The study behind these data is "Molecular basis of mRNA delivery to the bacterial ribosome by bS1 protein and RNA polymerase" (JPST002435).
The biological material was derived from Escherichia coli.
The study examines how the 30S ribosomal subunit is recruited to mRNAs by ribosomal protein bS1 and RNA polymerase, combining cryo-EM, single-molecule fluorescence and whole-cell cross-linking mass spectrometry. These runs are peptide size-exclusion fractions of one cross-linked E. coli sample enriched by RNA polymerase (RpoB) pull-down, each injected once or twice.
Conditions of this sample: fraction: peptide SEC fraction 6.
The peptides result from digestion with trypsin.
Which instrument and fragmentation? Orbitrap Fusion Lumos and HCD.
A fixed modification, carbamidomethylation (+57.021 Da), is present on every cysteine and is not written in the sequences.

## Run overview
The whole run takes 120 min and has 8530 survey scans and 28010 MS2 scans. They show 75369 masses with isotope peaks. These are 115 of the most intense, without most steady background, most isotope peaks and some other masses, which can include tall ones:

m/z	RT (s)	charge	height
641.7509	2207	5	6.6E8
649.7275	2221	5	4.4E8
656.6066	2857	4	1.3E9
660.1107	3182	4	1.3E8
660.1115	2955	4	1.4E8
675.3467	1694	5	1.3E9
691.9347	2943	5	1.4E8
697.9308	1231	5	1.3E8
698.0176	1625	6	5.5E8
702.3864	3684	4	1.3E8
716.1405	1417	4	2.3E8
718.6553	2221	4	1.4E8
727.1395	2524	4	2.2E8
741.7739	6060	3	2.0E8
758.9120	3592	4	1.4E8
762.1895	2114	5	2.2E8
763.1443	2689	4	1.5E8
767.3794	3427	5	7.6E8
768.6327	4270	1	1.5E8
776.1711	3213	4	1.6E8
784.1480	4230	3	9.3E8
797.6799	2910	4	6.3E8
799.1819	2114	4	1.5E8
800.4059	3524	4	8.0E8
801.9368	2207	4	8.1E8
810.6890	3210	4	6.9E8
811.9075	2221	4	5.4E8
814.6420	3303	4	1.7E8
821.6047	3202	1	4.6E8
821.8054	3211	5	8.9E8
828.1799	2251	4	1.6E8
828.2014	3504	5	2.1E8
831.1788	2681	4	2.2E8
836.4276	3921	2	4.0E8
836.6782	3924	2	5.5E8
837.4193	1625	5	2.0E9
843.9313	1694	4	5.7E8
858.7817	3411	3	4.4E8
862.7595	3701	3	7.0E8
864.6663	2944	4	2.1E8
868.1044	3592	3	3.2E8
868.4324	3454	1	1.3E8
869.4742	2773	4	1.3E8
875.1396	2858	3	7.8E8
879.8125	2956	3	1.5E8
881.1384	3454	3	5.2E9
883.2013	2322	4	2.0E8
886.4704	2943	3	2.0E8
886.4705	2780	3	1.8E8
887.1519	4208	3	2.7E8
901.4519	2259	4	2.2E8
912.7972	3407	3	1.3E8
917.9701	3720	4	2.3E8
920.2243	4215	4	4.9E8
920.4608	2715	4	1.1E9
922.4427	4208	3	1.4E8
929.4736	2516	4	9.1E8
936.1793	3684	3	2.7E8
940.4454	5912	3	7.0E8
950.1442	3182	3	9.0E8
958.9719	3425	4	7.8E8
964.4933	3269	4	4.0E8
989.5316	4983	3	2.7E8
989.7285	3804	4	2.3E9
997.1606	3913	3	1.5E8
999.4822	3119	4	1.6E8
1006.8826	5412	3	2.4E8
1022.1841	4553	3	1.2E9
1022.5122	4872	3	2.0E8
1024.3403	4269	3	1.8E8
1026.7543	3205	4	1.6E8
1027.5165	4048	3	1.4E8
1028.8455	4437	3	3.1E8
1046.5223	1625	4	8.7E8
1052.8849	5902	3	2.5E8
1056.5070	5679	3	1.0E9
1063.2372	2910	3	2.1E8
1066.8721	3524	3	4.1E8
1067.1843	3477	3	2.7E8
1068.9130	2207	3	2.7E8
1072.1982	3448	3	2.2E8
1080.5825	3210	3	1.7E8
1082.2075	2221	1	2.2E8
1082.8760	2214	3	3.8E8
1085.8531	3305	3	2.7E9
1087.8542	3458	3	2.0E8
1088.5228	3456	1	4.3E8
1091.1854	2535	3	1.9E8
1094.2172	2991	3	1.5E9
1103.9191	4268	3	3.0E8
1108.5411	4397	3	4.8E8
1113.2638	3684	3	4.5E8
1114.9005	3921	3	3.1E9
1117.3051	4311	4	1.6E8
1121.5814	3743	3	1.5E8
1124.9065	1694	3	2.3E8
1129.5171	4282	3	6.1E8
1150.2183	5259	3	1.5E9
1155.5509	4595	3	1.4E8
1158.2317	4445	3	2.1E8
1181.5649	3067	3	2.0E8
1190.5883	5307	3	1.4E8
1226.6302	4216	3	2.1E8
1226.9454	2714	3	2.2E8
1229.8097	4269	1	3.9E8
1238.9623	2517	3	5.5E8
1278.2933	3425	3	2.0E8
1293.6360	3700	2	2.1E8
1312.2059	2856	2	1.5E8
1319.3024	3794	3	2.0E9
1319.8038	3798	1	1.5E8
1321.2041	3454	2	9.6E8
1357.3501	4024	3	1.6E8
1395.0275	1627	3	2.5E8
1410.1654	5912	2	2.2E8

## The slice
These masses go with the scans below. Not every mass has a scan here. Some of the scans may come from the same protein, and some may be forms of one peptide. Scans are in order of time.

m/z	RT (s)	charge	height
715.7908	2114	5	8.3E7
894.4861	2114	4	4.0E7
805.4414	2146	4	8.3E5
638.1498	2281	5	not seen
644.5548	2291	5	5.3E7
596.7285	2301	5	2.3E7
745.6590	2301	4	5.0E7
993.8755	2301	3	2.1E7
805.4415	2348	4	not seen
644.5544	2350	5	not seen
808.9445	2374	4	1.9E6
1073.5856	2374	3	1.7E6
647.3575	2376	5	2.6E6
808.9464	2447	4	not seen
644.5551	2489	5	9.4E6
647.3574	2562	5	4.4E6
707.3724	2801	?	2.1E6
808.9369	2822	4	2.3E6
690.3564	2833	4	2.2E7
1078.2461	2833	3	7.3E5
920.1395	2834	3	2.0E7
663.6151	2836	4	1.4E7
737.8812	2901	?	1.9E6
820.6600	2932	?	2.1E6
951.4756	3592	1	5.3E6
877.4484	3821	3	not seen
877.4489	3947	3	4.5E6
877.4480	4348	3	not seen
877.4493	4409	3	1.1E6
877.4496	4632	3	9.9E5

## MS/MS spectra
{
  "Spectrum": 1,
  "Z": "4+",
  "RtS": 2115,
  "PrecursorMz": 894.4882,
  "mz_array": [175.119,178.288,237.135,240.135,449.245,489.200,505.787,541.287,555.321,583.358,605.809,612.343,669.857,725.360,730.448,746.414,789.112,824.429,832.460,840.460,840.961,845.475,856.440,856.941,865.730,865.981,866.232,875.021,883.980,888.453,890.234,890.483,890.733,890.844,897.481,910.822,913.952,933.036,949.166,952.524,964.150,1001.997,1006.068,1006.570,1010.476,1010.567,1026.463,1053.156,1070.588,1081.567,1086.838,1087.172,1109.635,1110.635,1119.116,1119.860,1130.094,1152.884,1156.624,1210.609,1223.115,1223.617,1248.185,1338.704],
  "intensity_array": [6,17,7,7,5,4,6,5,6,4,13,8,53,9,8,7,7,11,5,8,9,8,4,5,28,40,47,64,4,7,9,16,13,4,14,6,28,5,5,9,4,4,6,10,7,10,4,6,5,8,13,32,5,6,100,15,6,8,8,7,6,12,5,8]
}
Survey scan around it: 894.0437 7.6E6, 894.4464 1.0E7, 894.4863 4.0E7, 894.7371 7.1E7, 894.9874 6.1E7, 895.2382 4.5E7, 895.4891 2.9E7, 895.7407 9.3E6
Peptide: DVRQPEVKEEKPEFDPILLRPVDDLELTVR
Assignment confidence: 90%
Protein: DNA-directed RNA polymerase subunit alpha (rpoA, P0A7Z6)
Fragment annotation: 175.119 is y1 +R | 730.448 is y6 | 845.475 is y7 +D | 1156.624 is y10 +PVD | 875.021 is y15 2+ | 1006.068 is y17 2+ +FD | 1070.588 is y18 2+ +E | 1119.116 is y19 2+ +P | 746.414 is y19 3+ | 789.112 is y20 3+ +K | 840.961 is y28 4+ | 865.730 is y29 4+ +V | 725.360 is b6 | 824.429 is b7 +V | 952.524 is b8 +K | 1081.567 is b9 +E | 541.287 is b9 2+ | 1210.609 is b10 +E | 605.809 is b10 2+ | 1338.704 is b11 +K | 669.857 is b11 2+ | 856.440 is b14 2+ +PEF | 913.952 is b15 2+ +D | 910.822 is b23 3+ | 949.166 is b24 3+ +D | 890.234 is parent-NH3 4+ | 489.200 is int. PEFD | 856.941 is b14 2+ isotope | 865.981 is y29 4+ isotope | 866.232 is y29 4+ 2nd isotope | 890.483 is parent-NH3 4+ isotope | 890.733 is parent-NH3 4+ 2nd isotope | 1006.570 is y17 2+ isotope

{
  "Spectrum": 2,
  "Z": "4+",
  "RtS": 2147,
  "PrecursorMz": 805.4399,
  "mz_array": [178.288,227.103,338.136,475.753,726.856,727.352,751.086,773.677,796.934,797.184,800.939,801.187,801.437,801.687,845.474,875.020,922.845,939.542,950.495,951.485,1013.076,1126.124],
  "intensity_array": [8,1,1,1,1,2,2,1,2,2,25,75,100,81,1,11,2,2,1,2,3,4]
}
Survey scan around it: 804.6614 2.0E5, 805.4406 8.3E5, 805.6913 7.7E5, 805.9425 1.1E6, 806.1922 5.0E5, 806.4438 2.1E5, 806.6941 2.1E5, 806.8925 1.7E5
Peptide: no reliable match

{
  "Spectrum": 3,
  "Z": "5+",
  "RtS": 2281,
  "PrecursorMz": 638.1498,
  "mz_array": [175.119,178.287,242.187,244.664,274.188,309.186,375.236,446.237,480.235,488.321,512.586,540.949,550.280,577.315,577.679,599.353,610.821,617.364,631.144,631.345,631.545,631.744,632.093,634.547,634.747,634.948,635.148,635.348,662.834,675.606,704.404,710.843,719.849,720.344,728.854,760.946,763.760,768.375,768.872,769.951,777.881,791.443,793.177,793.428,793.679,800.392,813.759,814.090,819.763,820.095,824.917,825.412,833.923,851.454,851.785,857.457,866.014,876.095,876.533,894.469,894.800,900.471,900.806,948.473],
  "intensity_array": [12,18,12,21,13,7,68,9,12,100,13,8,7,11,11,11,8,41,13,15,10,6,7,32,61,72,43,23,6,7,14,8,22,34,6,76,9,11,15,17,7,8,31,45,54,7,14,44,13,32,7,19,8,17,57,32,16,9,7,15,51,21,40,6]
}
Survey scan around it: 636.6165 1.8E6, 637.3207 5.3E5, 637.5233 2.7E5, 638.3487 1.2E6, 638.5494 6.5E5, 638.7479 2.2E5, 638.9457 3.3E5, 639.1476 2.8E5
Peptide: no peptide assigned

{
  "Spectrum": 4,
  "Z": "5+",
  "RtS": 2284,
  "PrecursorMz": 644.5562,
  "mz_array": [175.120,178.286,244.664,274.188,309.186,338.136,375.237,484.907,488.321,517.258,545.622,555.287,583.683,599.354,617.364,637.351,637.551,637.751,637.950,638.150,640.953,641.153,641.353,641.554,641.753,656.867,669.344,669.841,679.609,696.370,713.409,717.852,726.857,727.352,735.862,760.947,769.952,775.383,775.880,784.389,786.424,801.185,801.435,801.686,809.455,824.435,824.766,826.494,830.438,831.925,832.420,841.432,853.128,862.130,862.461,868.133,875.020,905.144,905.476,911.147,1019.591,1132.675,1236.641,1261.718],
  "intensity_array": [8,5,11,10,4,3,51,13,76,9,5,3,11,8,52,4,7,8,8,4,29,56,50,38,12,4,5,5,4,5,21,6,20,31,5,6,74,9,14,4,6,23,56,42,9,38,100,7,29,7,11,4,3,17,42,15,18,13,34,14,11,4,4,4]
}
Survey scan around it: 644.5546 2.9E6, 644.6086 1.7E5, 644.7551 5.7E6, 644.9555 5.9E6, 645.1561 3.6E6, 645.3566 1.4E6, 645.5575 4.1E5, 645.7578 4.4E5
Peptide: QPEVKE(+14.02)EKPEFDPILLRPVDDLELTVR
Assignment confidence: 10%
Also possible: QPEVKEE(+14.02)KPEFDPILLRPVDDLELTVR, 10%; QPEVKEEKPE(+14.02)FDPILLRPVDDLELTVR, 10%; none of these, 70%
Protein: DNA-directed RNA polymerase subunit alpha (rpoA, P0A7Z6), if the peptide is right
Fragment annotation (top candidate): 175.120 is y1 +R | 274.188 is y2 +V | 375.237 is y3 +T | 488.321 is y4 +L | 244.664 is y4 2+ | 617.364 is y5 +E | 309.186 is y5 2+ | 656.867 is y11 2+ | 713.409 is y12 2+ +L | 769.952 is y13 2+ +L | 826.494 is y14 2+ +I | 875.020 is y15 2+ +P | 583.683 is y15 3+ | 735.862 is b12 2+ | 784.389 is b13 2+ +P | 830.438 is b21 3+ | 868.133 is b22 3+ +L | 911.147 is b23 3+ +E | 599.354 is y5-H2O | 760.947 is y13-H2O 2+ | 338.136 is b3-NH3 | 669.344 is b11-H2O 2+ | 669.841 is b11-NH3 2+ | 726.857 is b12-H2O 2+ | 727.352 is b12-NH3 2+ | 775.383 is b13-H2O 2+ | 775.880 is b13-NH3 2+ | 831.925 is b14-H2O 2+ | 832.420 is b14-NH3 2+ | 1236.641 is b21-NH3 2+ | 640.953 is parent-H2O 5+ | 641.153 is parent-NH3 5+ | 641.353 is parent-NH3 5+ isotope | 641.554 is parent-NH3 5+ 2nd isotope | 641.753 is parent-NH3 5+ 3rd isotope

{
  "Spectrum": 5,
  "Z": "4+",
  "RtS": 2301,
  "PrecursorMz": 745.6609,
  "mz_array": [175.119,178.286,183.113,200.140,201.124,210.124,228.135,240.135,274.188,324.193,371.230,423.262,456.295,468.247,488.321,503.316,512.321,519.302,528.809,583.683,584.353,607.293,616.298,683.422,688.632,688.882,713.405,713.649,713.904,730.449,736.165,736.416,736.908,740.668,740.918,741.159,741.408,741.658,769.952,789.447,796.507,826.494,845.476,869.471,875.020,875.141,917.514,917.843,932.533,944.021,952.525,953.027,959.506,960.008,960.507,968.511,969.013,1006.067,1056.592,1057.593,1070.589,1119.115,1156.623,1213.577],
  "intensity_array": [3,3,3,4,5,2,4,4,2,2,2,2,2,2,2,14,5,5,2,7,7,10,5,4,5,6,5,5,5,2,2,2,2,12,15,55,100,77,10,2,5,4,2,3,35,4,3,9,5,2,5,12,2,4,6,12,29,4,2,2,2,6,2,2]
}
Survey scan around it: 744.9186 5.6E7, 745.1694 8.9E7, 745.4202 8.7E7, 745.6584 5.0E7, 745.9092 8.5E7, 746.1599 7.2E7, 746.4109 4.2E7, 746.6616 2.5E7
Relative to scan 1, this peptide measures about 595.31 Da lighter. The peaks in common include that scan's y1, y6, y7, y10, y15 2+, y17 2+, y18 2+ and y19 2+. Shifted by that mass, divided by the ion's charge: that scan's b15 2+ to 616.298 (b10 2+ here).
Peptide: EVKEEKPEFDPILLRPVDDLELTVR
Assignment confidence: 99%
Protein: DNA-directed RNA polymerase subunit alpha (rpoA, P0A7Z6)
Fragment annotation: 175.119 is y1 +R | 274.188 is y2 +V | 488.321 is y4 +LT | 730.449 is y6 +LE | 845.476 is y7 +D | 960.507 is y8 +D | 1156.623 is y10 +PV | 713.405 is y12 2+ +LR | 769.952 is y13 2+ +L | 826.494 is y14 2+ +I | 875.020 is y15 2+ +P | 583.683 is y15 3+ | 932.533 is y16 2+ +D | 1006.067 is y17 2+ +F | 1070.589 is y18 2+ +E | 1119.115 is y19 2+ +P | 875.141 is y22 3+ +EEK | 917.843 is y23 3+ +K | 688.632 is y23 4+ | 616.298 is b10 2+ | 468.247 is b4-H2O | 1213.577 is b10-H2O | 607.293 is b10-H2O 2+ | 201.124 is a2 | 741.159 is parent-H2O 4+ | 741.408 is parent-NH3 4+ | 688.882 is y23 4+ isotope | 713.904 is y12 2+ isotope | 741.658 is parent-NH3 4+ isotope

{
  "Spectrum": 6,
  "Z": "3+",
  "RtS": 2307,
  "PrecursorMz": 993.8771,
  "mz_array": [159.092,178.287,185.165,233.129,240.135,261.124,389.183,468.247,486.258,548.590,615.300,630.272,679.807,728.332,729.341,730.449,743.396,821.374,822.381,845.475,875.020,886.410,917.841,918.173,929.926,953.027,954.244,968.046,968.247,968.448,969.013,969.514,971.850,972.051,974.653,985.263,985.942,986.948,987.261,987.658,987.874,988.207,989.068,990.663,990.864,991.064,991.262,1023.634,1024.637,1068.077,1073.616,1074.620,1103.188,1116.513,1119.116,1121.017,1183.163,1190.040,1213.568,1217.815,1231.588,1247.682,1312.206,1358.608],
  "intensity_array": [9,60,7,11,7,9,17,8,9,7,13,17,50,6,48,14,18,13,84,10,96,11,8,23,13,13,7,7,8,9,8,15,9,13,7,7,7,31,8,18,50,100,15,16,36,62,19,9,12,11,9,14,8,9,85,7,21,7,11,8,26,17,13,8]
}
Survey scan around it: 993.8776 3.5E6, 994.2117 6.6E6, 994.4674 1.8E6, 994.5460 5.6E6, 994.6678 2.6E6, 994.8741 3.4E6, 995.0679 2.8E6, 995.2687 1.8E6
The same neutral mass as scan 5, at another charge and at about the same time. Shared peaks include that scan's y6, y7, y15 2+, y19 2+ and y23 3+.
Peptide: EVKEEKPEFDPILLRPVDDLELTVR
Assignment confidence: 90%
Protein: DNA-directed RNA polymerase subunit alpha (rpoA, P0A7Z6)
Fragment annotation: 730.449 is y6 | 845.475 is y7 +D | 875.020 is y15 2+ | 1119.116 is y19 2+ | 1183.163 is y20 2+ +K | 1247.682 is y21 2+ +E | 1312.206 is y22 2+ +E | 917.841 is y23 3+ +K | 486.258 is b4 | 615.300 is b5 +E | 743.396 is b6 +K | 1231.588 is b10 | 1068.077 is b18 2+ | 468.247 is b4-H2O | 1213.568 is b10-H2O | 987.874 is parent-H2O 3+ | 988.207 is parent-NH3 3+ | 918.173 is y23 3+ isotope

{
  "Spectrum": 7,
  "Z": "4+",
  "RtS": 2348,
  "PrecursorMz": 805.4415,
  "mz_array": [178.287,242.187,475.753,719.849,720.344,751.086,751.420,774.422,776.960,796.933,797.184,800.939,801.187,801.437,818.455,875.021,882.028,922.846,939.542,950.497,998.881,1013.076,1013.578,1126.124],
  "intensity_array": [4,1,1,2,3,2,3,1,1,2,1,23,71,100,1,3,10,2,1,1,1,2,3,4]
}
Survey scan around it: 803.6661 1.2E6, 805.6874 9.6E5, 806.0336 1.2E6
Peptide: unidentified

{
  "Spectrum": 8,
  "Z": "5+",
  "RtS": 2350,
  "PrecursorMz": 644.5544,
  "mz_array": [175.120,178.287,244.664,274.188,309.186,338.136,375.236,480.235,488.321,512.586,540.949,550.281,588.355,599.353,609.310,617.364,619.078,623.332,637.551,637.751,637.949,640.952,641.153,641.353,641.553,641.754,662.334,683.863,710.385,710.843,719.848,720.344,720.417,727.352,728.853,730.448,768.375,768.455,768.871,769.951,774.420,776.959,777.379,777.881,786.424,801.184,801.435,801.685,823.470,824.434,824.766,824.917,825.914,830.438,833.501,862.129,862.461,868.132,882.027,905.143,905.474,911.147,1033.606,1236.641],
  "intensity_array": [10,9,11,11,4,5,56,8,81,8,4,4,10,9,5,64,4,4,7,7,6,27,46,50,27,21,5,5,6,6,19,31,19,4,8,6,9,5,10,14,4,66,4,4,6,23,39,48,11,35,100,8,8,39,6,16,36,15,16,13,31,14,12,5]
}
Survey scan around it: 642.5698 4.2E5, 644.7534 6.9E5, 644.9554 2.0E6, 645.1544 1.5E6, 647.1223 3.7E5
Peptide: none found

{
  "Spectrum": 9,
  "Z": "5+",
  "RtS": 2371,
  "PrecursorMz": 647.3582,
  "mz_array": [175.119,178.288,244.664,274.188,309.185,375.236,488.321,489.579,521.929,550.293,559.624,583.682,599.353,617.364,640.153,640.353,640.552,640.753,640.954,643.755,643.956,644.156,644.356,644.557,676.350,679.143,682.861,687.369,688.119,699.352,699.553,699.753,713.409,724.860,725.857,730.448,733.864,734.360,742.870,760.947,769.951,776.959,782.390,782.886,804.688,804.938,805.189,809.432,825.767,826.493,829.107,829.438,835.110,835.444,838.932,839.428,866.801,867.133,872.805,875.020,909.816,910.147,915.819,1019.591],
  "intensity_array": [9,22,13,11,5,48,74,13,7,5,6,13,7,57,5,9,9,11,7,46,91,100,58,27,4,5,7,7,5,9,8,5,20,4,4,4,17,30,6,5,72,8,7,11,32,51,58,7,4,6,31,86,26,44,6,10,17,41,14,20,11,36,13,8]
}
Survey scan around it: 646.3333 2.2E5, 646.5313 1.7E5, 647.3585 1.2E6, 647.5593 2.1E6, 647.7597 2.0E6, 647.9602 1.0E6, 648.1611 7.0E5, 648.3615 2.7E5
Peptide: unassigned

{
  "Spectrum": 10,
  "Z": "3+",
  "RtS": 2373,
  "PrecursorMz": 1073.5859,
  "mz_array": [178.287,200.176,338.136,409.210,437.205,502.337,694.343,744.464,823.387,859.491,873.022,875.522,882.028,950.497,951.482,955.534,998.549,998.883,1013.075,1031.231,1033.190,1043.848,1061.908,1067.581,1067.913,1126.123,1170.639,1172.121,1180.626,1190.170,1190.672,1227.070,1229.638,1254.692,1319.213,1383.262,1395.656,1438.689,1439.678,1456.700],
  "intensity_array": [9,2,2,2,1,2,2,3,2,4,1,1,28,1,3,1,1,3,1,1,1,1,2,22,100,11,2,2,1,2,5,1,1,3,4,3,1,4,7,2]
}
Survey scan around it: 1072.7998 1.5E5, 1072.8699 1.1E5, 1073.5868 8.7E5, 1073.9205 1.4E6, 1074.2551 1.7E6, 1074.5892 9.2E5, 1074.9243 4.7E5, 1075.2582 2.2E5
Peptide: QPEVKEEKPEFDPILLRPVDDLE(+14.02)LTVR
Assignment confidence: 20%
Also possible: QPEVKEEKPEFDPILLRPVDDLELTVR(+14.02), 15%; none of these, 65%
Protein: DNA-directed RNA polymerase subunit alpha (rpoA, P0A7Z6), if the peptide is right
Fragment annotation (top candidate): 744.464 is y6 | 859.491 is y7 +D | 1170.639 is y10 +PVD | 882.028 is y15 2+ | 1013.075 is y17 2+ +FD | 1126.123 is y19 2+ +PE | 1190.170 is y20 2+ +K | 1254.692 is y21 2+ +E | 1319.213 is y22 2+ +E | 1383.262 is y23 2+ +K | 955.534 is y24 3+ +V | 998.549 is y25 3+ +E | 1456.700 is b12 | 1180.626 is b20 2+ | 873.022 is y15-H2O 2+ | 338.136 is b3-NH3 | 437.205 is b4-NH3 | 694.343 is b6-NH3 | 823.387 is b7-NH3 | 950.497 is b8-H2O | 951.482 is b8-NH3 | 1438.689 is b12-H2O | 1439.678 is b12-NH3 | 1172.121 is b20-NH3 2+ | 1229.638 is b21-NH3 2+ | 1067.581 is parent-H2O 3+ | 1067.913 is parent-NH3 3+ | 998.883 is y25 3+ isotope | 1190.672 is y20 2+ isotope

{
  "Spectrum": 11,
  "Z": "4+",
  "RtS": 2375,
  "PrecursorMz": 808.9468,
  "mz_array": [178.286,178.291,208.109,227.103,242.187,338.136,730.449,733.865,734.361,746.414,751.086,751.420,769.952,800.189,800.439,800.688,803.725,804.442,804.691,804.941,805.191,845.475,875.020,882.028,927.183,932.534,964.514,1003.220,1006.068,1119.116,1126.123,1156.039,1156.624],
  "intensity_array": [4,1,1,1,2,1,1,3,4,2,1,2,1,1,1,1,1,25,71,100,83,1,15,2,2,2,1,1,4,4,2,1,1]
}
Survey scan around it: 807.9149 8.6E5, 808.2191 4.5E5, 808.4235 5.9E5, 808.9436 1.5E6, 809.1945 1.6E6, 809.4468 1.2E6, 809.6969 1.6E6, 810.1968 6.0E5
Peptide: QPEVKEE(+14.02)KPE(+14.02)FDPILLRPVDDLELTVR
Assignment confidence: 15%
Also possible: QPEVKE(+14.02)EKPE(+14.02)FDPILLRPVDDLELTVR, 15%; none of these, 70%
Protein: DNA-directed RNA polymerase subunit alpha (rpoA, P0A7Z6), if the peptide is right
Fragment annotation (top candidate): 730.449 is y6 | 845.475 is y7 +D | 1156.624 is y10 +PVD | 769.952 is y13 2+ +LLR | 875.020 is y15 2+ +PI | 932.534 is y16 2+ +D | 1006.068 is y17 2+ +F | 1126.123 is y19 2+ +PE(+14.02) | 751.086 is y19 3+ | 927.183 is y23 3+ | 1003.220 is y25 3+ +EV | 208.109 is b2-H2O | 338.136 is b3-NH3 | 964.514 is b8-H2O | 733.865 is b12-H2O 2+ | 734.361 is b12-NH3 2+ | 804.442 is parent-H2O 4+ | 804.691 is parent-NH3 4+ | 227.103 is int. PE | 751.420 is y19 3+ isotope | 804.941 is parent-NH3 4+ isotope | 805.191 is parent-NH3 4+ 2nd isotope

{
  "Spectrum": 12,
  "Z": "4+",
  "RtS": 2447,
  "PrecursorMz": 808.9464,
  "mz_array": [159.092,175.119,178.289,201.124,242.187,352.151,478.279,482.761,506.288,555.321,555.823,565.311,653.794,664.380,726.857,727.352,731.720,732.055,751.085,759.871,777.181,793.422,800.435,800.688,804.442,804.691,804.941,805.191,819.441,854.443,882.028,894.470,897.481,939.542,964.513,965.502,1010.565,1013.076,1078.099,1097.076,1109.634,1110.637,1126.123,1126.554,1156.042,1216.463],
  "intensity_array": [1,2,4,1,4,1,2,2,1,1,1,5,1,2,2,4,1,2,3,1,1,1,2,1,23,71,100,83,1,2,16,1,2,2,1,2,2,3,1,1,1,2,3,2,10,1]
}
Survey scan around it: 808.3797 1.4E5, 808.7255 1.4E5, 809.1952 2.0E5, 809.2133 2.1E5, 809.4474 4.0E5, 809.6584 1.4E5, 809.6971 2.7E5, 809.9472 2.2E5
Peptide: unassigned

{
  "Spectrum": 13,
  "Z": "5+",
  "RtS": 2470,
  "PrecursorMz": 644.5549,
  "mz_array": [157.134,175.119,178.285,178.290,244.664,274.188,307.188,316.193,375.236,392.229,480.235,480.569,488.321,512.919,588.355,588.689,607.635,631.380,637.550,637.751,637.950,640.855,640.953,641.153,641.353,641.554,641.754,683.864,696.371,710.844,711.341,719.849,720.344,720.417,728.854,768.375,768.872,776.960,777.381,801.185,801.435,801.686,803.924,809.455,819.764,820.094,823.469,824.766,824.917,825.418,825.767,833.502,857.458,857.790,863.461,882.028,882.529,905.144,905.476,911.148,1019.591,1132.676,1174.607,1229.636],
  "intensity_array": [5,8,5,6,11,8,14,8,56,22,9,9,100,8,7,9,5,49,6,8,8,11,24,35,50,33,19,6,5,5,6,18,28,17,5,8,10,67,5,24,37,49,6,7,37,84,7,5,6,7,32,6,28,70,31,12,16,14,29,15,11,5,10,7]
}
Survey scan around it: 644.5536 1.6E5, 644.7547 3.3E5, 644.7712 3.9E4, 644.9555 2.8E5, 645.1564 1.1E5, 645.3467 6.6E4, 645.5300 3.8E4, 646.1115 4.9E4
Peptide: QPEVKEEKPEFDPILLRPVDDLE(+14.02)LTVR
Assignment confidence: 40%
Also possible: none of these, 60%
Protein: DNA-directed RNA polymerase subunit alpha (rpoA, P0A7Z6), if the peptide is right
Fragment annotation: 175.119 is y1 +R | 274.188 is y2 +V | 375.236 is y3 +T | 488.321 is y4 +L | 244.664 is y4 2+ | 631.380 is y5 +E(+14.02) | 316.193 is y5 2+ | 720.417 is y12 2+ | 776.960 is y13 2+ +L | 833.502 is y14 2+ +I | 882.028 is y15 2+ +P | 588.355 is y15 3+ | 728.854 is b12 2+ | 777.381 is b13 2+ +P | 825.767 is b21 3+ | 863.461 is b22 3+ +L | 911.148 is b23 3+ +E(+14.02) | 307.188 is y5-H2O 2+ | 719.849 is b12-H2O 2+ | 720.344 is b12-NH3 2+ | 768.375 is b13-H2O 2+ | 768.872 is b13-NH3 2+ | 824.917 is b14-H2O 2+ | 1229.636 is b21-NH3 2+ | 640.953 is parent-H2O 5+ | 641.153 is parent-NH3 5+ | 588.689 is y15 3+ isotope | 641.353 is parent-NH3 5+ isotope | 641.554 is parent-NH3 5+ 2nd isotope | 641.754 is parent-NH3 5+ 3rd isotope | 825.418 is b14-H2O 2+ isotope | 882.529 is y15 2+ isotope

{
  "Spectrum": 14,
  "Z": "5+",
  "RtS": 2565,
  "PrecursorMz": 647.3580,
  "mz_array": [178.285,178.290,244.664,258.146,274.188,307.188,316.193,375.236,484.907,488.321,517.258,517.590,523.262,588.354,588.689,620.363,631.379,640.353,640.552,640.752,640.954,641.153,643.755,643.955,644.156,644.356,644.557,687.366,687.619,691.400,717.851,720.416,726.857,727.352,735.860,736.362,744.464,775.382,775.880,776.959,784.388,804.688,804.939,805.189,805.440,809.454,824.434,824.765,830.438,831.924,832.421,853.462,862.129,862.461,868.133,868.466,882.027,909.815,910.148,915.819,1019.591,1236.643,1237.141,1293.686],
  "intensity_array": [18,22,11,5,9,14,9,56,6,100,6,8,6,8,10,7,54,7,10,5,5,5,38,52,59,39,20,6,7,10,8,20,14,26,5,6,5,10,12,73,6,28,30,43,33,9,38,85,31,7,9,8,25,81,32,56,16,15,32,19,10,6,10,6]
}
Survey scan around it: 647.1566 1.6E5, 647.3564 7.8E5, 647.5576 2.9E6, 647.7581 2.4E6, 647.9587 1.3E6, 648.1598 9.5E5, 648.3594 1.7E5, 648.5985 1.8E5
Peptide: QPE(+14.02)VKEEKPEFDPILLRPVDDLE(+14.02)LTVR
Assignment confidence: 10%
Also possible: QPEVKE(+14.02)EKPEFDPILLRPVDDLE(+14.02)LTVR, 10%; QPEVKEE(+14.02)KPEFDPILLRPVDDLE(+14.02)LTVR, 10%; QPEVKEEKPE(+14.02)FDPILLRPVDDLE(+14.02)LTVR, 10%; none of these, 60%
Protein: DNA-directed RNA polymerase subunit alpha (rpoA, P0A7Z6), if the peptide is right
Fragment annotation (top candidate): 274.188 is y2 +VR | 375.236 is y3 +T | 488.321 is y4 +L | 244.664 is y4 2+ | 631.379 is y5 +E(+14.02) | 316.193 is y5 2+ | 744.464 is y6 +L | 720.416 is y12 2+ | 776.959 is y13 2+ +L | 882.027 is y15 2+ +PI | 588.354 is y15 3+ | 735.860 is b12 2+ | 784.388 is b13 2+ +P | 523.262 is b13 3+ | 830.438 is b21 3+ | 868.133 is b22 3+ +L | 915.819 is b23 3+ +E(+14.02) | 307.188 is y5-H2O 2+ | 726.857 is b12-H2O 2+ | 727.352 is b12-NH3 2+ | 775.382 is b13-H2O 2+ | 775.880 is b13-NH3 2+ | 831.924 is b14-H2O 2+ | 832.421 is b14-NH3 2+ | 1236.643 is b21-NH3 2+ | 643.755 is parent-H2O 5+ | 643.955 is parent-NH3 5+ | 258.146 is int. KE | 588.689 is y15 3+ isotope | 644.156 is parent-NH3 5+ isotope | 644.356 is parent-NH3 5+ 2nd isotope | 644.557 is parent-NH3 5+ 3rd isotope | 736.362 is b12 2+ isotope | 868.466 is b22 3+ isotope | 1237.141 is b21-NH3 2+ isotope

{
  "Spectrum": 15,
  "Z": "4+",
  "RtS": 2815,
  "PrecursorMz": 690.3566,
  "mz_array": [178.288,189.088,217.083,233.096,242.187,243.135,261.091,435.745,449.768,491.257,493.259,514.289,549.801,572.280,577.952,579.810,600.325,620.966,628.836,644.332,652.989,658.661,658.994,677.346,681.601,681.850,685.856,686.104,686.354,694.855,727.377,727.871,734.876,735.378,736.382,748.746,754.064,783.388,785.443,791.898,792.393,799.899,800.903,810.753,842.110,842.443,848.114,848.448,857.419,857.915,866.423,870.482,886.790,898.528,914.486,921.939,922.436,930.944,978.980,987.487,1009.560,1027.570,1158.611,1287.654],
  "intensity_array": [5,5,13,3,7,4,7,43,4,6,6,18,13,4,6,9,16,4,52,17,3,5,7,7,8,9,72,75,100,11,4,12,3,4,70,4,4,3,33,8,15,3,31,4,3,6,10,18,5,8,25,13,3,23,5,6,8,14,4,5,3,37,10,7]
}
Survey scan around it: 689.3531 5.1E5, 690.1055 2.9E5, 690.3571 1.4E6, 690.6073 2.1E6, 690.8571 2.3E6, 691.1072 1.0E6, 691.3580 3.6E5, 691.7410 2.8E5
Peptide: TDLDKLVIEMETNGTIDPEEAIRR
Assignment confidence: 99%
Protein: DNA-directed RNA polymerase subunit alpha (rpoA, P0A7Z6)
Fragment annotation: 870.482 is y7 | 435.745 is y7 2+ | 493.259 is y8 2+ +D | 549.801 is y9 2+ +I | 600.325 is y10 2+ +T | 628.836 is y11 2+ +G | 685.856 is y12 2+ +N | 736.382 is y13 2+ +T | 491.257 is y13 3+ | 800.903 is y14 2+ +E | 866.423 is y15 2+ +M | 577.952 is y15 3+ | 930.944 is y16 2+ +E | 620.966 is y16 3+ | 987.487 is y17 2+ +I | 658.661 is y17 3+ | 848.114 is y22 3+ | 217.083 is b2 +TD | 785.443 is b7 | 898.528 is b8 +I | 449.768 is b8 2+ | 1027.570 is b9 +E | 514.289 is b9 2+ | 1158.611 is b10 +M | 579.810 is b10 2+ | 1287.654 is b11 +E | 644.332 is b11 2+ | 694.855 is b12 2+ +T | 677.346 is y12-NH3 2+ | 727.377 is y13-H2O 2+ | 727.871 is y13-NH3 2+ | 791.898 is y14-H2O 2+ | 792.393 is y14-NH3 2+ | 857.419 is y15-H2O 2+ | 857.915 is y15-NH3 2+ | 921.939 is y16-H2O 2+ | 922.436 is y16-NH3 2+ | 978.980 is y17-NH3 2+ | 1009.560 is b9-H2O | 189.088 is a2 | 686.104 is parent-NH3 4+ | 233.096 is int. EM-CO | 242.187 is int. KL | 243.135 is int. IE | 261.091 is int. EM | 658.994 is y17 3+ isotope | 686.354 is parent-NH3 4+ isotope | 848.448 is y22 3+ isotope

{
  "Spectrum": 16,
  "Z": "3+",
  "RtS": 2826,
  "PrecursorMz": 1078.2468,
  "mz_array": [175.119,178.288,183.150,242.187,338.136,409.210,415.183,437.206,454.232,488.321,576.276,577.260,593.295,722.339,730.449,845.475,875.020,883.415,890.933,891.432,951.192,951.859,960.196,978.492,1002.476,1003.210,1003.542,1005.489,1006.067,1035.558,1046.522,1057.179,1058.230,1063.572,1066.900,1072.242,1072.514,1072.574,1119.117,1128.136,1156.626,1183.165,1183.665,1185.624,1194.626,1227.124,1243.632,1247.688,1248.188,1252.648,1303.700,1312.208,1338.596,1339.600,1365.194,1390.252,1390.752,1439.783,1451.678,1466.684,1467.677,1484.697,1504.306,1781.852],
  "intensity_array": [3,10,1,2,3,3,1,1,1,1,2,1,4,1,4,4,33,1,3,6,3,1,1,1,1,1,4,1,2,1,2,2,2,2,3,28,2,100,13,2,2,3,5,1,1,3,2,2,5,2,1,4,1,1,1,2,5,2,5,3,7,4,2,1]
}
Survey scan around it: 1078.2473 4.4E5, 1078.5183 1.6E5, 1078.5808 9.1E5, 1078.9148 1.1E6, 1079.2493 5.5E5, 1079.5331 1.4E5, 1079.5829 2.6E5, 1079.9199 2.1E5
Relative to scan 5, the neutral mass is about 253.10 Da heavier. Recurring here: scan 5's y1, y4, y6, y7, y10, y15 2+, y17 2+ and y19 2+.
Peptide: QPEVK(+27.99)EEKPEFDPILLRPVDDLELTVR
Assignment confidence: 90%
Protein: DNA-directed RNA polymerase subunit alpha (rpoA, P0A7Z6)
Fragment annotation: 175.119 is y1 +R | 488.321 is y4 +LTV | 730.449 is y6 +LE | 845.475 is y7 +D | 1156.626 is y10 +PVD | 875.020 is y15 2+ | 1006.067 is y17 2+ +FD | 1119.117 is y19 2+ +PE | 1183.165 is y20 2+ +K | 1247.688 is y21 2+ +E | 1312.208 is y22 2+ +E | 1390.252 is y23 2+ +K(+27.99) | 1439.783 is y24 2+ +V | 960.196 is y24 3+ | 1504.306 is y25 2+ +E | 1003.210 is y25 3+ | 1035.558 is y26 3+ +P | 454.232 is b4 | 1484.697 is b12 | 1194.626 is b20 2+ | 1303.700 is y22-NH3 2+ | 338.136 is b3-NH3 | 437.206 is b4-NH3 | 593.295 is b5-NH3 | 722.339 is b6-NH3 | 978.492 is b8-H2O | 1466.684 is b12-H2O | 1467.677 is b12-NH3 | 1185.624 is b20-H2O 2+ | 1243.632 is b21-NH3 2+ | 1072.242 is parent-H2O 3+ | 1072.574 is parent-NH3 3+ | 415.183 is int. K(+27.99)EE | 1003.542 is y25 3+ isotope | 1183.665 is y20 2+ isotope | 1248.188 is y21 2+ isotope | 1390.752 is y23 2+ isotope

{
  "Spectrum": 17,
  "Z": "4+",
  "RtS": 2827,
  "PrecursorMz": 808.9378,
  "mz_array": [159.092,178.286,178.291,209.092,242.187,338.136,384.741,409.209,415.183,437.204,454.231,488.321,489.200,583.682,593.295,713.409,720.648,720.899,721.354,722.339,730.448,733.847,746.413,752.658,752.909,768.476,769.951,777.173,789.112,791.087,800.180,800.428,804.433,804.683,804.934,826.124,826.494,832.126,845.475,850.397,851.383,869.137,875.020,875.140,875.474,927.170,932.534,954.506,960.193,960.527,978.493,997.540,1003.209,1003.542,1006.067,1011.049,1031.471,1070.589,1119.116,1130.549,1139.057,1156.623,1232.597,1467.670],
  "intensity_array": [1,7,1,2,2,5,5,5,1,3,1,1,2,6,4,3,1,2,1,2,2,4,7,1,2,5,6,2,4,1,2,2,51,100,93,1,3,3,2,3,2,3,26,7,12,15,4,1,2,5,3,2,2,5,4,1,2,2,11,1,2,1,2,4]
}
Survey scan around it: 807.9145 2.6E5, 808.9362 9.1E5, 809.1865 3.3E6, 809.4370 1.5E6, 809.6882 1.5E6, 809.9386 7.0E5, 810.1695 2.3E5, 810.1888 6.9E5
Same neutral mass as scan 16, at another charge and at about the same time. Shared peaks include scan 16's y6, y7, y10, y15 2+, y17 2+, y19 2+, y24 3+ and y25 3+.
Peptide: QPEVK(+27.99)EEKPEFDPILLRPVDDLELTVR
Assignment confidence: 90%
Protein: DNA-directed RNA polymerase subunit alpha (rpoA, P0A7Z6)
Fragment annotation: 488.321 is y4 | 730.448 is y6 +LE | 845.475 is y7 +D | 1156.623 is y10 +PVD | 713.409 is y12 2+ +LR | 769.951 is y13 2+ +L | 826.494 is y14 2+ +I | 875.020 is y15 2+ +P | 583.682 is y15 3+ | 932.534 is y16 2+ +D | 1006.067 is y17 2+ +F | 1070.589 is y18 2+ +E | 1119.116 is y19 2+ +P | 746.413 is y19 3+ | 789.112 is y20 3+ +K | 832.126 is y21 3+ +E | 875.140 is y22 3+ +E | 927.170 is y23 3+ +K(+27.99) | 960.193 is y24 3+ +V | 1003.209 is y25 3+ +E | 752.658 is y25 4+ | 454.231 is b4 | 209.092 is b2-NH3 | 338.136 is b3-NH3 | 437.204 is b4-NH3 | 593.295 is b5-NH3 | 721.354 is b6-H2O | 722.339 is b6-NH3 | 850.397 is b7-H2O | 851.383 is b7-NH3 | 978.493 is b8-H2O | 1467.670 is b12-NH3 | 733.847 is b12-H2O 2+ | 804.433 is parent-H2O 4+ | 804.683 is parent-NH3 4+ | 415.183 is int. K(+27.99)EE | 489.200 is int. PEFD | 752.909 is y25 4+ isotope | 804.934 is parent-NH3 4+ isotope | 875.474 is y22 3+ isotope | 960.527 is y24 3+ isotope | 1003.542 is y25 3+ isotope

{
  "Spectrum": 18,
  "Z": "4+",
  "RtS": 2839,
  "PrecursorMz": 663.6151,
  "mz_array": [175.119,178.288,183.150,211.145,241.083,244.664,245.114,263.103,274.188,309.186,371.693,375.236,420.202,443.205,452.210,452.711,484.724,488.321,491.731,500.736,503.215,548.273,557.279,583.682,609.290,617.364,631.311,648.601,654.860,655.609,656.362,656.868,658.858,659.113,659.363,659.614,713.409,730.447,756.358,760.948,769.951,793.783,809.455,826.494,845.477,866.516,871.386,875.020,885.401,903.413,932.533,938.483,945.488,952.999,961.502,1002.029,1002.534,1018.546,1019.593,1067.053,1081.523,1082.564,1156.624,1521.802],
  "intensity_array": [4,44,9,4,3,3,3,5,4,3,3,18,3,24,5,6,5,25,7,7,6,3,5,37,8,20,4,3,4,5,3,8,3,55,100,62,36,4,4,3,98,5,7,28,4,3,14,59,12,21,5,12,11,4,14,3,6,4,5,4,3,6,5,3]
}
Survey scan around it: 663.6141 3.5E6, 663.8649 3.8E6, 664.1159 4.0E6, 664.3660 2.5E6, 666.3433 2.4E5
Against scan 6, the neutral mass is about 328.18 Da lighter. Recurring here: scan 6's y6, y7 and y15 2+. Moved by the same mass: scan 6's b10 to 903.413 (b7 here).
Peptide: EEKPE(+14.02)FD(+14.02)PILLRPVDDLELTVR
Assignment confidence: 55%
Also possible: EEK(+14.02)PEFD(+14.02)PILLRPVDDLELTVR, 10%; E(+14.02)EKPEFD(+14.02)PILLRPVDDLELTVR, 5%; EE(+14.02)KPEFD(+14.02)PILLRPVDDLELTVR, 5%; none of these, 25%
Protein: DNA-directed RNA polymerase subunit alpha (rpoA, P0A7Z6), if the peptide is right
Fragment annotation (top candidate): 175.119 is y1 +R | 274.188 is y2 +V | 375.236 is y3 +T | 488.321 is y4 +L | 244.664 is y4 2+ | 617.364 is y5 +E | 309.186 is y5 2+ | 730.447 is y6 +L | 845.477 is y7 +D | 1156.624 is y10 +PVD | 656.868 is y11 2+ +R | 713.409 is y12 2+ +L | 769.951 is y13 2+ +L | 826.494 is y14 2+ +I | 875.020 is y15 2+ +P | 583.682 is y15 3+ | 903.413 is b7 | 452.210 is b7 2+ | 500.736 is b8 2+ +P | 557.279 is b9 2+ +I | 961.502 is b16 2+ | 1082.564 is b18 2+ +LE | 760.948 is y13-H2O 2+ | 241.083 is b2-H2O | 609.290 is b5-H2O | 756.358 is b6-H2O | 885.401 is b7-H2O | 443.205 is b7-H2O 2+ | 491.731 is b8-H2O 2+ | 548.273 is b9-H2O 2+ | 659.113 is parent-H2O 4+ | 659.363 is parent-NH3 4+ | 183.150 is int. PI-CO | 211.145 is int. PI | 452.711 is b7 2+ isotope | 659.614 is parent-NH3 4+ isotope

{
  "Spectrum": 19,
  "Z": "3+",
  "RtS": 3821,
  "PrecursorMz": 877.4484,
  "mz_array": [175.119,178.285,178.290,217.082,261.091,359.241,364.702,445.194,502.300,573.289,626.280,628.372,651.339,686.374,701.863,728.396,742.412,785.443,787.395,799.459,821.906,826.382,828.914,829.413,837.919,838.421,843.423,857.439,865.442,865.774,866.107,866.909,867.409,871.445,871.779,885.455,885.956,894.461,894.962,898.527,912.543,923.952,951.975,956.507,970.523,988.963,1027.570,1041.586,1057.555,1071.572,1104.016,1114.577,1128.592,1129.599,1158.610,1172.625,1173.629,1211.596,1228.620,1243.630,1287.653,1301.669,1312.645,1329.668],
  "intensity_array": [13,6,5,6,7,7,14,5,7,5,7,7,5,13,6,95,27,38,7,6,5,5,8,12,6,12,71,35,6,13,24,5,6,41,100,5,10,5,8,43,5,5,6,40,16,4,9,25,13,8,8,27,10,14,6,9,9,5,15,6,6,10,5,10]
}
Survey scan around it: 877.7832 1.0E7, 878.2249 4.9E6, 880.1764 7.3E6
Against scan 15, this peptide measures about 128.07 Da lighter. The peaks in common include that scan's b2, b7 and b8. Shifted by that mass, divided by the ion's charge: scan 15's y16 2+ to 866.909 (y15 2+ here).
Peptide: TDLDKLVIE(+14.02)METNGTIDPEE(+14.02)AIR
Assignment confidence: 65%
Also possible: TDLDKLVIEME(+14.02)TNGTIDPEE(+14.02)AIR, 20%; none of these, 15%
Protein: DNA-directed RNA polymerase subunit alpha (rpoA, P0A7Z6)
Fragment annotation (top candidate): 175.119 is y1 +R | 359.241 is y3 +AI | 502.300 is y4 +E(+14.02) | 728.396 is y6 +PE | 364.702 is y6 2+ | 843.423 is y7 +D | 956.507 is y8 +I | 1057.555 is y9 +T | 1114.577 is y10 +G | 1228.620 is y11 +N | 1329.668 is y12 +T | 866.909 is y15 2+ +E(+14.02)ME | 217.082 is b2 +TD | 445.194 is b4 +LD | 573.289 is b5 +K | 686.374 is b6 +L | 785.443 is b7 +V | 898.527 is b8 +I | 1041.586 is b9 +E(+14.02) | 1172.625 is b10 +M | 1301.669 is b11 +E | 651.339 is b11 2+ | 701.863 is b12 2+ +T | 787.395 is b14 2+ +NG | 837.919 is b15 2+ +T | 894.461 is b16 2+ +I | 951.975 is b17 2+ +D | 1211.596 is y11-NH3 | 1312.645 is y12-NH3 | 828.914 is b15-H2O 2+ | 829.413 is b15-NH3 2+ | 885.455 is b16-H2O 2+ | 871.445 is parent-H2O 3+ | 871.779 is parent-NH3 3+ | 261.091 is int. ME | 867.409 is y15 2+ isotope | 885.956 is b16-H2O 2+ isotope | 894.962 is b16 2+ isotope | 1173.629 is b10 isotope

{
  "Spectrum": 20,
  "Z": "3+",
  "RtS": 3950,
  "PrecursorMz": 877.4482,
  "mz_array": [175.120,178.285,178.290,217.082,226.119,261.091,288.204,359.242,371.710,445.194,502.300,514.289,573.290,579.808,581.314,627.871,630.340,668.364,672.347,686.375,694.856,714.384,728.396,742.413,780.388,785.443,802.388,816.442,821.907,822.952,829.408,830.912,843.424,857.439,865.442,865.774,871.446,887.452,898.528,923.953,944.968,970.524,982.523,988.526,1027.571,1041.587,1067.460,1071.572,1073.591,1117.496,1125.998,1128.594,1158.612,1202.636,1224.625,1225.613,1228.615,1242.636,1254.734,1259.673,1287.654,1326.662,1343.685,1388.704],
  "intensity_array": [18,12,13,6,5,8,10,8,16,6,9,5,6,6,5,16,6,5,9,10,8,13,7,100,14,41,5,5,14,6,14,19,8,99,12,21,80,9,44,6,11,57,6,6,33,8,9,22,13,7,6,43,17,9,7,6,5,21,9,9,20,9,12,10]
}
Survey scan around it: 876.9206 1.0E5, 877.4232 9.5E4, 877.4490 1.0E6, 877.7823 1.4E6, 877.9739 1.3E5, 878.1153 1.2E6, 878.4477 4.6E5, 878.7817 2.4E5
Against scan 15, the neutral mass is about 128.07 Da lighter. Recurring here: that scan's b7, b8, b9, b9 2+, b10, b10 2+, b11 and b12 2+. Shifted by that mass, divided by the ion's charge: that scan's y7 to 742.413 (y6 here), y7 2+ to 371.710 (y6 2+ here), y13 2+ to 672.347 (y12 2+ here), y15 2+ to 802.388 (y14 2+ here).
Peptide: TDLDKLVIEMETNGTIDPE(+14.02)E(+14.02)AIR
Assignment confidence: 90%
Protein: DNA-directed RNA polymerase subunit alpha (rpoA, P0A7Z6)
Fragment annotation: 175.120 is y1 +R | 288.204 is y2 +I | 359.242 is y3 +A | 502.300 is y4 +E(+14.02) | 742.413 is y6 +PE(+14.02) | 371.710 is y6 2+ | 857.439 is y7 +D | 970.524 is y8 +I | 1071.572 is y9 +T | 1128.594 is y10 +G | 1242.636 is y11 +N | 1343.685 is y12 +T | 672.347 is y12 2+ | 802.388 is y14 2+ +ME | 217.082 is b2 +TD | 445.194 is b4 +LD | 573.290 is b5 +K | 686.375 is b6 +L | 785.443 is b7 +V | 898.528 is b8 +I | 1027.571 is b9 +E | 514.289 is b9 2+ | 1158.612 is b10 +M | 579.808 is b10 2+ | 1287.654 is b11 +E | 1388.704 is b12 +T | 694.856 is b12 2+ | 780.388 is b14 2+ +NG | 830.912 is b15 2+ +T | 887.452 is b16 2+ +I | 944.968 is b17 2+ +D | 1228.615 is b22 2+ | 1224.625 is y11-H2O | 1225.613 is y11-NH3 | 1326.662 is y12-NH3 | 668.364 is b6-H2O | 821.907 is b15-H2O 2+ | 871.446 is parent-H2O 3+ | 261.091 is int. EM

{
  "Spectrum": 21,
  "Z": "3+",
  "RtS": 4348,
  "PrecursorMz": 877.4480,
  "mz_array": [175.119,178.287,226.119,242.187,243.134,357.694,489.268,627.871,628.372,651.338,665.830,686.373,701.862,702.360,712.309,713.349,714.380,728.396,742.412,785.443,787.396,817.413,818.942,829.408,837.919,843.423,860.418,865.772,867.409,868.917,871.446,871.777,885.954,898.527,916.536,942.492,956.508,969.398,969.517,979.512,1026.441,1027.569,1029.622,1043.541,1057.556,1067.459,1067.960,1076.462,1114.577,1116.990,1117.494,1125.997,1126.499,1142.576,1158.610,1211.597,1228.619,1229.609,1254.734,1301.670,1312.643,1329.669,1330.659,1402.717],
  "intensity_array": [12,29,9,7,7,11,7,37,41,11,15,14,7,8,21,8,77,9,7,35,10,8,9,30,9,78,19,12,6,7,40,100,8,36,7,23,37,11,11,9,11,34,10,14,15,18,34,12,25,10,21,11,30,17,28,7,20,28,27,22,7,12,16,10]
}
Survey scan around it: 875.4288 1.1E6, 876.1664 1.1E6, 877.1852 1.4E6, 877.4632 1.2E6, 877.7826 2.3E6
Peptide: unassigned

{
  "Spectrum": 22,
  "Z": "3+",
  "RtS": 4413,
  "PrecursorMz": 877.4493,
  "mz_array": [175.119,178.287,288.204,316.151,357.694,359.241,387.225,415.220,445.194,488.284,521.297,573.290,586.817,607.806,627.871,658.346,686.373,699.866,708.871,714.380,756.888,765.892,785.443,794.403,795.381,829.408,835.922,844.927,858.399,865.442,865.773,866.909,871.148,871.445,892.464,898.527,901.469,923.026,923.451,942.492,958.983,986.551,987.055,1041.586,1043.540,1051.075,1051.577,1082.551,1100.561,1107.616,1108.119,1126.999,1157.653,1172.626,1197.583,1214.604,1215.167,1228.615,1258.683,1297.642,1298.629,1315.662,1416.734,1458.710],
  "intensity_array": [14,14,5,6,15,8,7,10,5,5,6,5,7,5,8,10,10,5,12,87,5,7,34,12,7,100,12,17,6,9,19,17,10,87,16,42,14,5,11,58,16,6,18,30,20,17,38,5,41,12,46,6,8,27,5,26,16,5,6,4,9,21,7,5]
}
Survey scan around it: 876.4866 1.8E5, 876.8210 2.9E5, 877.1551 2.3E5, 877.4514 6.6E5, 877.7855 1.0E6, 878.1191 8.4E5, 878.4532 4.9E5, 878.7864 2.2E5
Same precursor as scan 20, but 8 min later. A modification may sit on another residue here, which would move the fragments between the two sites. Recurring here: scan 20's b5, b6, b7, b8, b22 2+, y1, y2 and y3.
Peptide: TDLDKLVIE(+14.02)ME(+14.02)TNGTIDPEEAIR
Assignment confidence: 90%
Protein: DNA-directed RNA polymerase subunit alpha (rpoA, P0A7Z6)
Fragment annotation: 175.119 is y1 +R | 288.204 is y2 +I | 359.241 is y3 +A | 488.284 is y4 +E | 714.380 is y6 +PE | 357.694 is y6 2+ | 829.408 is y7 +D | 942.492 is y8 +I | 1043.540 is y9 +T | 1100.561 is y10 +G | 1214.604 is y11 +N | 607.806 is y11 2+ | 1458.710 is y13 +E(+14.02)T | 795.381 is y14 2+ +M | 866.909 is y15 2+ +E(+14.02) | 923.451 is y16 2+ +I | 445.194 is b4 | 573.290 is b5 +K | 686.373 is b6 +L | 785.443 is b7 +V | 898.527 is b8 +I | 1041.586 is b9 +E(+14.02) | 521.297 is b9 2+ | 1172.626 is b10 +M | 586.817 is b10 2+ | 658.346 is b11 2+ +E(+14.02) | 1416.734 is b12 +T | 708.871 is b12 2+ | 765.892 is b13 2+ +N | 794.403 is b14 2+ +G | 844.927 is b15 2+ +T | 901.469 is b16 2+ +I | 958.983 is b17 2+ +D | 1228.615 is b22 2+ | 1082.551 is y10-H2O | 1197.583 is y11-NH3 | 1297.642 is y12-H2O | 1298.629 is y12-NH3 | 858.399 is y15-NH3 2+ | 699.866 is b12-H2O 2+ | 756.888 is b13-H2O 2+ | 835.922 is b15-H2O 2+ | 892.464 is b16-H2O 2+ | 871.445 is parent-H2O 3+ | 1315.662 is parent 2+

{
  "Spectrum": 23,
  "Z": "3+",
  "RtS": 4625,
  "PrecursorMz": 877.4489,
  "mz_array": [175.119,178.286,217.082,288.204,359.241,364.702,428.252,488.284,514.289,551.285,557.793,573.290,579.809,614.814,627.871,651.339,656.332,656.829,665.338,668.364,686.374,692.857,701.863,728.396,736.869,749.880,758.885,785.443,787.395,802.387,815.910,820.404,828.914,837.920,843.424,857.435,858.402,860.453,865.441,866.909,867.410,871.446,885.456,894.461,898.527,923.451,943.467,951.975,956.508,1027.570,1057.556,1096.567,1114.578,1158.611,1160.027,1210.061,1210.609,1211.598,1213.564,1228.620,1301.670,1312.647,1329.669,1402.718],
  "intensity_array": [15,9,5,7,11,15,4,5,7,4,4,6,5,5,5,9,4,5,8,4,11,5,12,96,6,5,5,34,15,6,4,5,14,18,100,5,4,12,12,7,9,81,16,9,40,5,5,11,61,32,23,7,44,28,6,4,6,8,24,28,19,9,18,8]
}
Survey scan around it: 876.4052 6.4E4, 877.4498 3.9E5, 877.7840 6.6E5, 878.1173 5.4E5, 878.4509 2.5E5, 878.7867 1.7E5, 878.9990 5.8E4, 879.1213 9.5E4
The same precursor as scan 22, but 4 min later. A modification may sit on another residue here, which would move the fragments between the two sites. The peaks in common include that scan's b7, b8, y1, y2, y3, y4, y15 2+ and y16 2+.
Peptide: TDLDKLVIEME(+14.02)TNGTIDPE(+14.02)EAIR
Assignment confidence: 85%
Also possible: none of these, 15%
Protein: DNA-directed RNA polymerase subunit alpha (rpoA, P0A7Z6)
Fragment annotation: 175.119 is y1 +R | 288.204 is y2 +I | 359.241 is y3 +A | 488.284 is y4 +E | 728.396 is y6 +PE(+14.02) | 364.702 is y6 2+ | 843.424 is y7 +D | 956.508 is y8 +I | 1057.556 is y9 +T | 1114.578 is y10 +G | 557.793 is y10 2+ | 1228.620 is y11 +N | 614.814 is y11 2+ | 1329.669 is y12 +T | 665.338 is y12 2+ | 736.869 is y13 2+ +E(+14.02) | 802.387 is y14 2+ +M | 866.909 is y15 2+ +E | 923.451 is y16 2+ +I | 217.082 is b2 +TD | 573.290 is b5 +LDK | 686.374 is b6 +L | 785.443 is b7 +V | 898.527 is b8 +I | 1027.570 is b9 +E | 514.289 is b9 2+ | 1158.611 is b10 +M | 579.809 is b10 2+ | 1301.670 is b11 +E(+14.02) | 651.339 is b11 2+ | 1402.718 is b12 +T | 701.863 is b12 2+ | 758.885 is b13 2+ +N | 787.395 is b14 2+ +G | 837.920 is b15 2+ +T | 894.461 is b16 2+ +I | 951.975 is b17 2+ +D | 1096.567 is y10-H2O | 1210.609 is y11-H2O | 1211.598 is y11-NH3 | 1312.647 is y12-NH3 | 656.332 is y12-H2O 2+ | 656.829 is y12-NH3 2+ | 858.402 is y15-NH3 2+ | 668.364 is b6-H2O | 692.857 is b12-H2O 2+ | 749.880 is b13-H2O 2+ | 828.914 is b15-H2O 2+ | 885.456 is b16-H2O 2+ | 943.467 is b17-NH3 2+ | 871.446 is parent-H2O 3+ | 867.410 is y15 2+ isotope

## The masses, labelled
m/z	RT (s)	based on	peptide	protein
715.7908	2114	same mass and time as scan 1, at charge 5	DVRQPEVKEEKPEFDPILLRPVDDLELTVR	rpoA
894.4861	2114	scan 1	DVRQPEVKEEKPEFDPILLRPVDDLELTVR	rpoA
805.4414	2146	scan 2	unknown	-
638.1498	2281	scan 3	unknown	-
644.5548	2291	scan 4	QPEVKE(+14.02)EKPEFDPILLRPVDDLELTVR (only a guess)	rpoA, if the peptide is right
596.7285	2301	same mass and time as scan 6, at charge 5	EVKEEKPEFDPILLRPVDDLELTVR	rpoA
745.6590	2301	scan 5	EVKEEKPEFDPILLRPVDDLELTVR	rpoA
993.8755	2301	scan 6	EVKEEKPEFDPILLRPVDDLELTVR	rpoA
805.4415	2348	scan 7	unknown	-
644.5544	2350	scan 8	unknown	-
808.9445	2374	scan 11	QPEVKEE(+14.02)KPE(+14.02)FDPILLRPVDDLELTVR (only a guess)	rpoA, if the peptide is right
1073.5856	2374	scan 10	QPEVKEEKPEFDPILLRPVDDLE(+14.02)LTVR (only a guess)	rpoA, if the peptide is right
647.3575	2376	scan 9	unknown	-
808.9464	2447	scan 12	unknown	-
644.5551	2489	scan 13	QPEVKEEKPEFDPILLRPVDDLE(+14.02)LTVR (only a guess)	rpoA, if the peptide is right
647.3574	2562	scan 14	QPE(+14.02)VKEEKPEFDPILLRPVDDLE(+14.02)LTVR (only a guess)	rpoA, if the peptide is right
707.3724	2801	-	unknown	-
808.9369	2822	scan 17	QPEVK(+27.99)EEKPEFDPILLRPVDDLELTVR	rpoA
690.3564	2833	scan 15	TDLDKLVIEMETNGTIDPEEAIRR	rpoA
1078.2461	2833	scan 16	QPEVK(+27.99)EEKPEFDPILLRPVDDLELTVR	rpoA
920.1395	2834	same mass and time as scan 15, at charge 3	TDLDKLVIEMETNGTIDPEEAIRR	rpoA
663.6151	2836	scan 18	EEKPE(+14.02)FD(+14.02)PILLRPVDDLELTVR (uncertain)	rpoA, if the peptide is right
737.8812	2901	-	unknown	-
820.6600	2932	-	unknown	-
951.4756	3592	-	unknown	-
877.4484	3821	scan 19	TDLDKLVIE(+14.02)METNGTIDPEE(+14.02)AIR (site uncertain)	rpoA
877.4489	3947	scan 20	TDLDKLVIEMETNGTIDPE(+14.02)E(+14.02)AIR	rpoA
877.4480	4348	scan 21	unknown	-
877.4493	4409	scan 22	TDLDKLVIE(+14.02)ME(+14.02)TNGTIDPEEAIR	rpoA
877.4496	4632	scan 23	TDLDKLVIEME(+14.02)TNGTIDPE(+14.02)EAIR	rpoA

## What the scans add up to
- Scans 1, 5, 6, 15, 16, 17, 19, 20, 22 and 23: 5 peptides of DNA-directed RNA polymerase subunit alpha (rpoA, P0A7Z6). These scans cover residues 196-219 and 236-265 of its 329 residues. Scans 4, 10, 11, 13, 14 and 18 may belong here too.